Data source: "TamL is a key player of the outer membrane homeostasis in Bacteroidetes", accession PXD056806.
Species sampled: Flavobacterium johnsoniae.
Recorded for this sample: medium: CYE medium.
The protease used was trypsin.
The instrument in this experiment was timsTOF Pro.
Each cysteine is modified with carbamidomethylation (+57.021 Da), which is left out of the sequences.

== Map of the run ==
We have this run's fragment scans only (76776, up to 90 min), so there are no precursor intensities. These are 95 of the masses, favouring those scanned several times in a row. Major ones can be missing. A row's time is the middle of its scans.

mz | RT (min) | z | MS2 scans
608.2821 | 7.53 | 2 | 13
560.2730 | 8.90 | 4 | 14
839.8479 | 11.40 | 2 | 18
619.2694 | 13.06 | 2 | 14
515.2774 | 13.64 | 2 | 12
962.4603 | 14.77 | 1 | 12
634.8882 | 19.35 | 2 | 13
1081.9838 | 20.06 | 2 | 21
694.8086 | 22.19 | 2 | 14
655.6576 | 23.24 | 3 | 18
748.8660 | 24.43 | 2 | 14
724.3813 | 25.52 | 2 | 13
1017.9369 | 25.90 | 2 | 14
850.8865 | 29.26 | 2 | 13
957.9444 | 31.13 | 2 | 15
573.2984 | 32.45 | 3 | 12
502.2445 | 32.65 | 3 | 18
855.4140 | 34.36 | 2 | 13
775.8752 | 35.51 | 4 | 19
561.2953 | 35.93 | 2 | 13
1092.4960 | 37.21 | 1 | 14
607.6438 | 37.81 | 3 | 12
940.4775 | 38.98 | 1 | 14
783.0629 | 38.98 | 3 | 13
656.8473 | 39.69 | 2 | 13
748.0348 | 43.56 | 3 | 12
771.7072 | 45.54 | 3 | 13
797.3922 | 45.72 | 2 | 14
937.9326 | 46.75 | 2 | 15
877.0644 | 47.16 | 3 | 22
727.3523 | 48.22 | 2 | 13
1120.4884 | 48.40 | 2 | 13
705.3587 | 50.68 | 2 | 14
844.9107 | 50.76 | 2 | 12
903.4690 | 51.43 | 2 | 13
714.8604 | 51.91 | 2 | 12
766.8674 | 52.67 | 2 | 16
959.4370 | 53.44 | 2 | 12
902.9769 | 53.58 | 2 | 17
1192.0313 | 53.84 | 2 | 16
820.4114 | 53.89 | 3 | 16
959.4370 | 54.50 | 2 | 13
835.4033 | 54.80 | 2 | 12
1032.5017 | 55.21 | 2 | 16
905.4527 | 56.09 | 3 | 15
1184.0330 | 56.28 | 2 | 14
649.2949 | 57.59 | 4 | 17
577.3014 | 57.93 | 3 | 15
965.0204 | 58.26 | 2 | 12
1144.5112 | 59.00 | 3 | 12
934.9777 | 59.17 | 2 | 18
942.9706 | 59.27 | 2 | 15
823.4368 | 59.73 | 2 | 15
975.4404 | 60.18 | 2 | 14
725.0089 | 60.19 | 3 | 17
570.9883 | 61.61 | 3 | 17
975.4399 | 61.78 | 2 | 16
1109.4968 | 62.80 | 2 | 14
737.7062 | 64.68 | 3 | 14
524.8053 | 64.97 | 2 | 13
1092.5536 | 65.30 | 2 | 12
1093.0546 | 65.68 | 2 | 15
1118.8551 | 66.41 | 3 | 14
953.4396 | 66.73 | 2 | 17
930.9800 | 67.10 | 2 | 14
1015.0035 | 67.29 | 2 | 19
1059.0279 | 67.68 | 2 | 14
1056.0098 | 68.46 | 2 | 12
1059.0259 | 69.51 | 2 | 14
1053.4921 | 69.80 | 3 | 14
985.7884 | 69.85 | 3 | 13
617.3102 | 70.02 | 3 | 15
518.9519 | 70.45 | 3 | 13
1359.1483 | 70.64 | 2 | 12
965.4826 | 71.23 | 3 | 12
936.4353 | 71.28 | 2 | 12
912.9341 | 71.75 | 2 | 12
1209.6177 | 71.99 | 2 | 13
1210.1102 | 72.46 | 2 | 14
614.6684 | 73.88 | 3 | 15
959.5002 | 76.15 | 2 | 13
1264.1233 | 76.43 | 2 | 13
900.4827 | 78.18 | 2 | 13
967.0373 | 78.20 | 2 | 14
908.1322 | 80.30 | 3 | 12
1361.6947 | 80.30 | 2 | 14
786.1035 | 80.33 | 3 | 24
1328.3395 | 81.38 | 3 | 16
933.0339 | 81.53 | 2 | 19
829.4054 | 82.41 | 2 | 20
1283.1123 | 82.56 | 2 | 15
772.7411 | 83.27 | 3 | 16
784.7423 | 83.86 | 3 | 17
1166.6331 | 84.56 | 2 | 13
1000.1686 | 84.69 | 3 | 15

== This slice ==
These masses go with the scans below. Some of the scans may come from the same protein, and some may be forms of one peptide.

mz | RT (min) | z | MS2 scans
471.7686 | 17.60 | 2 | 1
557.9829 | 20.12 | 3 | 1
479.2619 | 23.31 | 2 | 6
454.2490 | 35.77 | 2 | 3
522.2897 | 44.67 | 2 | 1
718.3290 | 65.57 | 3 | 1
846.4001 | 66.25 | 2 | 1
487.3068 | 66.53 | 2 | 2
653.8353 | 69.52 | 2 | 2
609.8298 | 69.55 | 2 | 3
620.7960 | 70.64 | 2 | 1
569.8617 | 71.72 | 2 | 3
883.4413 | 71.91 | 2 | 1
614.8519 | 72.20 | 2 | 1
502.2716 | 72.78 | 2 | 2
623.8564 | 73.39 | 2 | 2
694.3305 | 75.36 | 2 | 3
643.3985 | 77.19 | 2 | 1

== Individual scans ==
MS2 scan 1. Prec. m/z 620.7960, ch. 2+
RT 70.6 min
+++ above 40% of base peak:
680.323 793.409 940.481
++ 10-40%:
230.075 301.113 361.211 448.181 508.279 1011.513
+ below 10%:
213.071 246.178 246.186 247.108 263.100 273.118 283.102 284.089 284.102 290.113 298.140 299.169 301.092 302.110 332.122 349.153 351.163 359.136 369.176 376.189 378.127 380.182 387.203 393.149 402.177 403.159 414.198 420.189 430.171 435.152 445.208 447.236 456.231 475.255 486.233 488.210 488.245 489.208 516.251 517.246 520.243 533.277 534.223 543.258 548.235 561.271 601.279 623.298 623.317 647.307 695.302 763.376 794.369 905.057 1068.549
Possible peptides: {"DGGAFLGDFDVK": 0.99}
Source protein: Outer membrane protein beta-barrel domain-containing protein (Fjoh_0125, A5FNR0)
Annotated peaks: 230.075 b3+, 246.178 y2+, 263.100 int(DF), 273.118 a4+, 283.102 b4-H2O+, 301.113 b4+, 361.211 y3+, 378.127 int(DFD), 420.189 a5+, 430.171 b5-H2O+, 435.152 int(GDFD), 448.181 b5+, 508.279 y4+, 543.258 b6-H2O+, 561.271 b6+, 623.298 y5+, 680.323 y6+, 793.409 y7+, 940.481 y8+, 1011.513 y9+, 1068.549 y10+

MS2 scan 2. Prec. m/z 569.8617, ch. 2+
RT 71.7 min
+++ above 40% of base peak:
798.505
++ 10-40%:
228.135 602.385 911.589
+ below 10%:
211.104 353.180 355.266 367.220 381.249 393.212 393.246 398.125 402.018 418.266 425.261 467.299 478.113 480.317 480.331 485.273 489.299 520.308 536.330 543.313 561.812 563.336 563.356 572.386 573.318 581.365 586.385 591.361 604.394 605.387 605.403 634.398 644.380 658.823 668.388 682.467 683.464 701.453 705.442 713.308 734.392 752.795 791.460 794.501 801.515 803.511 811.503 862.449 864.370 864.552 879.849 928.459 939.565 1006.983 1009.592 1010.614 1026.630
Possible peptides: {"LNLPVIAVTAK": 0.99}
Source protein: histidine kinase (Fjoh_3354, A5FEK4)
Annotated peaks: 211.104 b2-NH3+, 228.135 b2+, 381.249 int(PVIA), 418.266 y4+, 480.317 int(PVIAV), 489.299 y5+, 520.308 b5-NH3+, 581.365 int(PVIAVT), 602.385 y6+, 701.453 y7+, 798.505 y8+, 911.589 y9+

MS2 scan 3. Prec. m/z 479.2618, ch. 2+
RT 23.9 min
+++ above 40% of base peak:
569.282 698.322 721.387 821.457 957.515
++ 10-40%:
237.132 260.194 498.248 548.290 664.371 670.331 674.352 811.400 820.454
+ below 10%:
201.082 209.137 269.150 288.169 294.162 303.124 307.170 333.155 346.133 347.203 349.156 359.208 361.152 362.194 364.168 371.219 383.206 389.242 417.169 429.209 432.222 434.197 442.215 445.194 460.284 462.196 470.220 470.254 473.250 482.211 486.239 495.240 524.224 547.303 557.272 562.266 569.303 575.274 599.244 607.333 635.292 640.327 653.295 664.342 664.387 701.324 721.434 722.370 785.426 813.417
Possible peptides: {"HVGGFAEIK": 0.99}
Source protein: Outer membrane protein beta-barrel domain-containing protein (Fjoh_0125, A5FNR0)
Annotated peaks: 209.137 a2+, 237.132 b2+, 260.194 y2+, 294.162 b3+, 333.155 int(GGFA), 389.242 y3+, 460.284 y4+, 470.254 prec-H2O++, 498.248 b5+, 569.282 b6+, 607.333 y5+, 664.371 y6+, 670.331 a7+, 698.322 b7+, 721.387 y7+, 811.400 b8+, 820.454 y8+, 957.515 prec+

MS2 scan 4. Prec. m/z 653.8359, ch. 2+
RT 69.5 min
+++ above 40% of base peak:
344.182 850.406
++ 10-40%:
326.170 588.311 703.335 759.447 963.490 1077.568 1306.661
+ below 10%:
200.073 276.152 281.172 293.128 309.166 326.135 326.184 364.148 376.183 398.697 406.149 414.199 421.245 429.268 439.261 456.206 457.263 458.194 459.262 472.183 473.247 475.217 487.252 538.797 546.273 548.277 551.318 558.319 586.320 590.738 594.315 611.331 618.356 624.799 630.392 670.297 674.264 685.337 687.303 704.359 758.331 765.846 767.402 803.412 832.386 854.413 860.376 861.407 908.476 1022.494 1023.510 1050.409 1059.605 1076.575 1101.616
Possible peptides: {"ETLIFDLNEGR": 0.99}
Source protein: histidine kinase (Fjoh_3354, A5FEK4)
Annotated peaks: 326.170 b3-H2O+, 344.182 b3+, 414.199 int(LNEG), 429.268 a4+, 457.263 b4+, 473.247 y8-H2O++, 586.320 b5-H2O+, 588.311 y5+, 703.335 y6+, 850.406 y7+, 963.490 y8+, 1076.575 y9+, 1306.661 prec+

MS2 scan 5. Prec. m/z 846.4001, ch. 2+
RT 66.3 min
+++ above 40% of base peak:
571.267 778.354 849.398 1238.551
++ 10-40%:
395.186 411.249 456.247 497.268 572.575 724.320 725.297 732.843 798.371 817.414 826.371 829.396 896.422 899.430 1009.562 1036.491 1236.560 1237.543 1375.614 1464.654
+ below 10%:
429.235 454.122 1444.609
Possible peptides: {"GGLN[+0.9840]LSNWAGGDVSDTK": 0.75, "GGLNLSN[+0.9840]WAGGDVSDTK": 0.05}
Source protein: Outer membrane protein beta-barrel domain-containing protein (Fjoh_0125, A5FNR0), if the peptide is right
Annotated peaks (best match): 429.235 int(LN[+0.9840]LS), 456.247 b5+, 724.320 y14-NH3++, 732.843 y14++, 778.354 y8+, 826.371 b8-NH3+, 849.398 y9+, 896.422 b9-H2O+, 1236.560 y12+, 1444.609 b15+, 1464.654 y14+

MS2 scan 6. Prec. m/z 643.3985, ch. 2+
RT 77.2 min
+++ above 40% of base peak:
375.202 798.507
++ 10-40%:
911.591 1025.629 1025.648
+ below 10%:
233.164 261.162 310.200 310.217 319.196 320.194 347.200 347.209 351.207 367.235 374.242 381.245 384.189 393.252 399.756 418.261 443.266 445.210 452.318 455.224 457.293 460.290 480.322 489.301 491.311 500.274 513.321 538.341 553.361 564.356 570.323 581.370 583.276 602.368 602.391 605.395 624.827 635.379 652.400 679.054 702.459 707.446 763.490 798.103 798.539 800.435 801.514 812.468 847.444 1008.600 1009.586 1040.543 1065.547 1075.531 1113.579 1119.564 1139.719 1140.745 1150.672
Against scan 2, this peptide measures about 147.07 Da heavier. Recurring here: scan 2's y4+, y5+, y6+, y8+ and y9+. Shifted by that mass: scan 2's b2+ to 375.202 (b3+ here).
Possible peptides: {"FLNLPVIAVTAK": 0.99}
Source protein: histidine kinase (Fjoh_3354, A5FEK4)
Annotated peaks: 233.164 a2+, 261.162 b2+, 319.196 y3+, 347.209 a3+, 375.202 b3+, 381.245 int(PVIA), 399.756 y8++, 418.261 y4+, 489.301 y5+, 513.321 y10++, 602.391 y6+, 798.507 y8+, 911.591 y9+, 1008.600 y10-NH3+, 1025.629 y10+

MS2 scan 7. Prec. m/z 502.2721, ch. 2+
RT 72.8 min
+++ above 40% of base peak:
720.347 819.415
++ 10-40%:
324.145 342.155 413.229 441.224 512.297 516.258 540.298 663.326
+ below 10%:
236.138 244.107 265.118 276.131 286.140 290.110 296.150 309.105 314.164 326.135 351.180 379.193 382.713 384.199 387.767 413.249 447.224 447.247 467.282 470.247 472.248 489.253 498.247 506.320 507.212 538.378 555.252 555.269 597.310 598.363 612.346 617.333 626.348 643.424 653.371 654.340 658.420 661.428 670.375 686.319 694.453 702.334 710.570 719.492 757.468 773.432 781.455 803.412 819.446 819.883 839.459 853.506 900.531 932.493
Possible peptides: {"ALVGFHVGGF": 0.99}
Source protein: Outer membrane protein beta-barrel domain-containing protein (Fjoh_0125, A5FNR0)
Annotated peaks: 342.155 int(GFH), 351.180 int(HVGG), 379.193 y4+, 441.224 int(VGFH), 516.258 y5+, 663.326 y6+, 720.347 y7+, 819.415 y8+, 932.493 y9+

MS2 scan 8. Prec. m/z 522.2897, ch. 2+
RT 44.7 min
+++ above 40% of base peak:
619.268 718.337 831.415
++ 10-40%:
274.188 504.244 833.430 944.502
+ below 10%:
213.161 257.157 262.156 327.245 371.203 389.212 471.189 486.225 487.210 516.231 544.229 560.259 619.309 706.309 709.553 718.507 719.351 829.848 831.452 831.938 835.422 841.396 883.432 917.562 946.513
Possible peptides: {"VLIVDDDVR": 0.99}
Source protein: histidine kinase (Fjoh_3354, A5FEK4)
Annotated peaks: 213.161 b2+, 257.157 y2-NH3+, 274.188 y2+, 371.203 y3-H2O+, 389.212 y3+, 486.225 y4-H2O+, 487.210 y4-NH3+, 504.244 y4+, 619.268 y5+, 718.337 y6+, 831.415 y7+, 944.502 y8+

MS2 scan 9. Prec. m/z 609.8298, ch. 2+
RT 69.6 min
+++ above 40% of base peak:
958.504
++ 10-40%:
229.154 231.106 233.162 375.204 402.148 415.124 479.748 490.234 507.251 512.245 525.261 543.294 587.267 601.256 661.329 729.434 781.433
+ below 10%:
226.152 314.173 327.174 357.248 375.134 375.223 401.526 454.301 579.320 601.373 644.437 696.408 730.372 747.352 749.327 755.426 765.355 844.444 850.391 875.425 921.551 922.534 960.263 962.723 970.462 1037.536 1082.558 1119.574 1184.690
Possible peptides: {"FLNDQFPKPL": 0.99}
Source protein: Type IX secretion system membrane protein, PorP/SprF family (SAMN05444388_108157, A0A1M5RI41)
Annotated peaks: 229.154 y2+, 233.162 a2+, 357.248 y3+, 375.204 b3+, 454.301 y4+, 479.748 y8++, 490.234 b4+, 601.256 b5-NH3+, 601.373 y5+, 729.434 y6+, 747.352 b6-H2O+, 765.355 b6+, 844.444 y7+, 958.504 y8+

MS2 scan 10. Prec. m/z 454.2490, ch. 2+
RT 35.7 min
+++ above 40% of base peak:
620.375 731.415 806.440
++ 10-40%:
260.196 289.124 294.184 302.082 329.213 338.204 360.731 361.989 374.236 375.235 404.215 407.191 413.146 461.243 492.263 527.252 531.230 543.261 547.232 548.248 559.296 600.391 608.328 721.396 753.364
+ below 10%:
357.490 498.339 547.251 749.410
Possible peptides: {"TGEFVNIK": 0.99}
Source protein: Ribosomal protein uS12 methylthiotransferase RimO (rimO, A5FA30)
Annotated peaks: 260.196 y2+, 374.236 y3+, 620.375 y5+, 731.415 y6-H2O+, 749.410 y6+, 806.440 y7+

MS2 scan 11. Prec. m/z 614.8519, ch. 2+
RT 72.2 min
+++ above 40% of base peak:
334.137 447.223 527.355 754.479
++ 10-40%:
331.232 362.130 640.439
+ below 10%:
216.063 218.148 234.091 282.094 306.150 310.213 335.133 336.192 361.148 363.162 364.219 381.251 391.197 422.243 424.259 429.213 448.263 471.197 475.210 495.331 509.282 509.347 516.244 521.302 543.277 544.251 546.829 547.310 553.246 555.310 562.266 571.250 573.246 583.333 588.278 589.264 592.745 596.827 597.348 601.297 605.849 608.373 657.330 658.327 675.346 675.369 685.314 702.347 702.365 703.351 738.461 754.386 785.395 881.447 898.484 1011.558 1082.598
Possible peptides: {"TN[-17.0265]YLNIPVLAK": 0.70}
Source protein: Outer membrane protein beta-barrel domain-containing protein (Fjoh_0125, A5FNR0), if the peptide is right
Annotated peaks: 218.148 y2+, 310.213 int(IPV), 331.232 y3+, 334.137 a3+, 362.130 b3+, 381.251 int(PVLA), 391.197 int(YLN), 424.259 int(NIPV), 447.223 a4+, 475.210 b4+, 527.355 y5+, 571.250 b5-H2O+, 589.264 b5+, 605.849 prec-H2O++, 640.439 y6+, 685.314 b6-NH3+, 702.347 b6+, 754.479 y7+, 881.447 b8-NH3+, 898.484 b8+, 1011.558 b9+, 1082.598 b10+

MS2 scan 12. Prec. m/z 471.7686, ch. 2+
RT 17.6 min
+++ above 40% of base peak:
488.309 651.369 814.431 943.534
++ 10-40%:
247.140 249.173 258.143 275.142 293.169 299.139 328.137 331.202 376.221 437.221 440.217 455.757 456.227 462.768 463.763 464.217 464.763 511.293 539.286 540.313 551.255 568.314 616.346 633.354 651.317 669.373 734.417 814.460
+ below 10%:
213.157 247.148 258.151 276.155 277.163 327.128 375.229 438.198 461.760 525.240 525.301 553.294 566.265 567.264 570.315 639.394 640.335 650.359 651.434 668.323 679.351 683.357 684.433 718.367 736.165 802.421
Possible peptides: {"KYYIVEK": 0.98}
Source protein: Outer membrane protein beta-barrel domain-containing protein (Fjoh_0125, A5FNR0)
Annotated peaks: 258.143 y2-H2O+, 275.142 b2-NH3+, 276.155 y2+, 375.229 y3+, 376.221 int(YIV), 437.221 b3-H2O+, 438.198 b3-NH3+, 440.217 int(YYI), 462.768 prec-H2O++, 488.309 y4+, 539.286 int(YYIV), 568.314 b4+, 633.354 y5-H2O+, 650.359 b5-NH3+, 651.369 y5+, 814.431 y6+

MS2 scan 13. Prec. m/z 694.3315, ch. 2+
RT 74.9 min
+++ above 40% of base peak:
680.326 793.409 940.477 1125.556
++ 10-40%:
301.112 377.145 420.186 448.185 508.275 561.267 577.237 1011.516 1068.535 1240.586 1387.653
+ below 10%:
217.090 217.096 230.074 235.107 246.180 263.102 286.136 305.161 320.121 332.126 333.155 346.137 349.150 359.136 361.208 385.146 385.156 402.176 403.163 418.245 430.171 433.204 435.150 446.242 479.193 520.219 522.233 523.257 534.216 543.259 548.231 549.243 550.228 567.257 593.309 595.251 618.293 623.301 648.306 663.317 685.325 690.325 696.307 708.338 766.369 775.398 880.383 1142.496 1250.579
Against scan 1, the neutral mass is about 147.07 Da heavier. Recurring here: scan 1's y3+, y4+, y5+, y6+, y7+, y8+, y9+ and y10+. Shifted by that mass: scan 1's b3+ to 377.145 (b4+ here), b4+ to 448.185 (b5+ here), b5+ to 595.251 (b6+ here), b6+ to 708.338 (b7+ here).
Possible peptides: {"FDGGAFLGDFDVK": 0.99}
Source protein: Outer membrane protein beta-barrel domain-containing protein (Fjoh_0125, A5FNR0)
Annotated peaks: 235.107 a2+, 246.180 y2+, 263.102 b2+, 301.112 int(DGGA), 320.121 b3+, 333.155 int(GGAF), 349.150 a4+, 359.136 b4-H2O+, 361.208 y3+, 377.145 b4+, 420.186 a5+, 430.171 b5-H2O+, 433.204 int(FLGD), 435.150 int(GDFD), 448.185 b5+, 508.275 y4+, 567.257 a6+, 577.237 b6-H2O+, 595.251 b6+, 623.301 y5+, 680.326 y6+, 685.325 prec-H2O++, 690.325 b7-H2O+, 708.338 b7+, 775.398 y7-H2O+, 793.409 y7+, 880.383 b9+, 940.477 y8+, 1011.516 y9+, 1068.535 y10+, 1125.556 y11+, 1240.586 y12+, 1387.653 prec+

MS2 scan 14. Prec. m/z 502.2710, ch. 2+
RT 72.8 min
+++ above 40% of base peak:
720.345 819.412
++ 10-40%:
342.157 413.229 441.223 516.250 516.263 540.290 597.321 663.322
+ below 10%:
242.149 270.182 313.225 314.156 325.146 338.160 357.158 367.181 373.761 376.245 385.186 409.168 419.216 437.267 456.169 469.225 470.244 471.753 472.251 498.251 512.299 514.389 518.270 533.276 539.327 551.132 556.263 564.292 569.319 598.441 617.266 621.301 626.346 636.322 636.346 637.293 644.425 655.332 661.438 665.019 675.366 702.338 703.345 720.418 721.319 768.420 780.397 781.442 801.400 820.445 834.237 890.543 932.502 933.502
The same precursor as scan 7 and at about the same time. Shared peaks include scan 7's y5+, y6+, y7+, y8+ and y9+.
Possible peptides: {"ALVGFHVGGF": 0.99}
Source protein: Outer membrane protein beta-barrel domain-containing protein (Fjoh_0125, A5FNR0)
Annotated peaks: 270.182 int(LVG), 342.157 int(GFH), 441.223 int(VGFH), 516.263 y5+, 663.322 y6+, 720.345 y7+, 781.442 b8+, 819.412 y8+, 820.445 b9-H2O+, 932.502 y9+

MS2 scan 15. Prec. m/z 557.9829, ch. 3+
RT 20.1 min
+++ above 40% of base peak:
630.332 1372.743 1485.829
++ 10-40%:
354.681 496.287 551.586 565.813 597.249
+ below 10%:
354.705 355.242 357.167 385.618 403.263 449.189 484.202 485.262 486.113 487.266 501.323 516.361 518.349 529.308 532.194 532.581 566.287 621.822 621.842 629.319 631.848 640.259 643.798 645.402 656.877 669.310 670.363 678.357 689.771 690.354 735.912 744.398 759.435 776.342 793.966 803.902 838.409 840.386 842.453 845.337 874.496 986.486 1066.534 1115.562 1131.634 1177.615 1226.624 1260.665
Possible peptides: {"SVLLEEKNNEIQKK": 0.99}
Source protein: histidine kinase (Fjoh_3354, A5FEK4)
Annotated peaks: 403.263 y3+, 485.262 int(LLEE), 565.813 y9++, 621.822 y10-NH3++, 630.332 y10++, 678.357 y11-NH3++, 690.354 b12-H2O++, 759.435 y6+, 1372.743 y11+, 1485.829 y12+

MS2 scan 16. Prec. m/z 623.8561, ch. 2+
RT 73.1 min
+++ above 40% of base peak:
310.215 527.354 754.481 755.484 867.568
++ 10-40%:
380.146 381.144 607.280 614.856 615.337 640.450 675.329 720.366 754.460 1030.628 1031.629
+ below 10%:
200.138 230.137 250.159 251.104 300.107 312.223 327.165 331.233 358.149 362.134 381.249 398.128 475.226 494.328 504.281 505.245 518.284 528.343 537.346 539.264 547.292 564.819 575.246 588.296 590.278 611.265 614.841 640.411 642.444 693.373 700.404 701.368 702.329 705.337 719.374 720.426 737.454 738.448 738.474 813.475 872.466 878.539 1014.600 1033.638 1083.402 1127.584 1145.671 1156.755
Possible peptides: {"TN[+0.9840]YLNIPVLAK": 0.98}
Source protein: Outer membrane protein beta-barrel domain-containing protein (Fjoh_0125, A5FNR0)
Annotated peaks: 200.138 y2-H2O+, 310.215 int(IPV), 331.233 y3+, 362.134 b3-H2O+, 380.146 b3+, 381.249 int(PVLA), 475.226 b4-H2O+, 504.281 int(YLNI), 527.354 y5+, 564.819 y10-NH3++, 607.280 b5+, 614.856 prec-H2O++, 615.337 prec-NH3++, 640.450 y6+, 720.366 b6+, 737.454 y7-NH3+, 754.481 y7+, 867.568 y8+, 1030.628 y9+, 1145.671 y10+

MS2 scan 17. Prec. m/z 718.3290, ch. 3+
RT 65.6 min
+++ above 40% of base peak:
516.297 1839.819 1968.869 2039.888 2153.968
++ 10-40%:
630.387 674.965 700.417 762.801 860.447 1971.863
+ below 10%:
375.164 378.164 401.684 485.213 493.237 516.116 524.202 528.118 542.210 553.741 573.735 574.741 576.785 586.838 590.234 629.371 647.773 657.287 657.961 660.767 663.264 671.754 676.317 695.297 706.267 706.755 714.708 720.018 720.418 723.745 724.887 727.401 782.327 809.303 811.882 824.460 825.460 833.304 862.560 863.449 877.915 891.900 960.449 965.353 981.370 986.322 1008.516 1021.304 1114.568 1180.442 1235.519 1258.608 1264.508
Possible peptides: {"IAEGCDRPCSFCAIPLMR": 0.99}
Source protein: Ribosomal protein uS12 methylthiotransferase RimO (rimO, A5FA30)
Annotated peaks: 401.684 b7++, 516.297 y4+, 573.735 b10++, 629.371 y5+, 676.317 y11++, 700.417 y6+, 762.801 b13++, 811.882 y13++, 860.447 y7+, 891.900 y14++, 1839.819 y15+, 1968.869 y16+, 2039.888 y17+

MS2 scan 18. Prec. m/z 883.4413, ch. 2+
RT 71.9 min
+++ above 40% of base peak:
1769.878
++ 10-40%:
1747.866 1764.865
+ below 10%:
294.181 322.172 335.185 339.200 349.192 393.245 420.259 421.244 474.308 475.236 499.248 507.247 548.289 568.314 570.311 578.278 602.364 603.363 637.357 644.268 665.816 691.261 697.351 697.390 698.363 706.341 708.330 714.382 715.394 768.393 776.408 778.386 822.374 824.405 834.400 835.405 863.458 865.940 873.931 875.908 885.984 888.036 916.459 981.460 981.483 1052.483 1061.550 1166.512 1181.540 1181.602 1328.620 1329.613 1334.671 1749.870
Possible peptides: {"QPLVFEAFQQADGSTK": 0.99}
Source protein: histidine kinase (Fjoh_3354, A5FEK4)
Annotated peaks: 322.172 b3-NH3+, 339.200 b3+, 420.259 b4-H2O+, 421.244 b4-NH3+, 507.247 y5+, 568.314 b5-NH3+, 578.278 y6+, 697.351 b6-NH3+, 706.341 y7+, 714.382 b6+, 768.393 b7-NH3+, 834.400 y8+, 981.460 y9+, 1052.483 y10+, 1181.540 y11+, 1328.620 y12+, 1329.613 y12+ iso1

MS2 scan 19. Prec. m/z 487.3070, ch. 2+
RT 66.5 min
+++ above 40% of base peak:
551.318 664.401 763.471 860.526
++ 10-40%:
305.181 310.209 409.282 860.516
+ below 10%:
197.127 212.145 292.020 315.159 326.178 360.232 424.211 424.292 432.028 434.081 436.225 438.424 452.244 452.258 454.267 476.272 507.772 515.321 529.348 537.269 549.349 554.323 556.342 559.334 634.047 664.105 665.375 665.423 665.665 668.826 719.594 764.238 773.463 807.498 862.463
Possible peptides: {"LPVIVFTGK": 0.99}
Source protein: histidine kinase (Fjoh_3354, A5FEK4)
Annotated peaks: 197.127 int(PV), 305.181 y3+, 310.209 b3+, 409.282 int(PVIV), 452.244 y4+, 551.318 y5+, 664.401 y6+, 763.471 y7+, 860.526 y8+

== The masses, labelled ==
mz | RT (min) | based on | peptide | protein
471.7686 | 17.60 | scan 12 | KYYIVEK | Outer membrane protein beta-barrel domain-containing protein (A5FNR0)
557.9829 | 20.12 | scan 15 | SVLLEEKNNEIQKK | histidine kinase (A5FEK4)
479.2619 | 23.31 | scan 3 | HVGGFAEIK | Outer membrane protein beta-barrel domain-containing protein (A5FNR0)
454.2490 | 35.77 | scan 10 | TGEFVNIK | rimO
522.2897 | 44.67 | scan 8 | VLIVDDDVR | histidine kinase (A5FEK4)
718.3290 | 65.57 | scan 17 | IAEGCDRPCSFCAIPLMR | rimO
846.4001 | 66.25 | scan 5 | GGLN[+0.9840]LSNWAGGDVSDTK (uncertain) | Outer membrane protein beta-barrel domain-containing protein (A5FNR0), if the peptide is right
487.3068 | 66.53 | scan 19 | LPVIVFTGK | histidine kinase (A5FEK4)
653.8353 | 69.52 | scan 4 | ETLIFDLNEGR | histidine kinase (A5FEK4)
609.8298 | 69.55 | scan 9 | FLNDQFPKPL | Type IX secretion system membrane protein, PorP/SprF family (A0A1M5RI41)
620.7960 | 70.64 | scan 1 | DGGAFLGDFDVK | Outer membrane protein beta-barrel domain-containing protein (A5FNR0)
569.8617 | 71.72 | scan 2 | LNLPVIAVTAK | histidine kinase (A5FEK4)
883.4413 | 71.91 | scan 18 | QPLVFEAFQQADGSTK | histidine kinase (A5FEK4)
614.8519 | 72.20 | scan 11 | TN[-17.0265]YLNIPVLAK (uncertain) | Outer membrane protein beta-barrel domain-containing protein (A5FNR0), if the peptide is right
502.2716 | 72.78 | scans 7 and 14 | ALVGFHVGGF | Outer membrane protein beta-barrel domain-containing protein (A5FNR0)
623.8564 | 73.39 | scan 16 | TN[+0.9840]YLNIPVLAK | Outer membrane protein beta-barrel domain-containing protein (A5FNR0)
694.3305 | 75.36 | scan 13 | FDGGAFLGDFDVK | Outer membrane protein beta-barrel domain-containing protein (A5FNR0)
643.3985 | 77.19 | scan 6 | FLNLPVIAVTAK | histidine kinase (A5FEK4)

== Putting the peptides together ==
- Scans 1, 3, 7, 12, 13, 14 and 16: 6 peptides of Outer membrane protein beta-barrel domain-containing protein (Fjoh_0125, A5FNR0). These scans cover residues 45-58 and 78-107 of its 194 residues. Scans 5 and 11 may belong here too.
- Scans 2, 4, 6, 8, 15, 18 and 19: 7 peptides of histidine kinase (Fjoh_3354, A5FEK4). These scans cover residues 134-144, 495-508, 687-702, 994-1002, 1069-1077 and 1139-1150 of its 1189 residues.
- Scans 10 and 17: 2 peptides of Ribosomal protein uS12 methylthiotransferase RimO (rimO, A5FA30). These scans cover residues 148-165 and 416-423 of its 437 residues.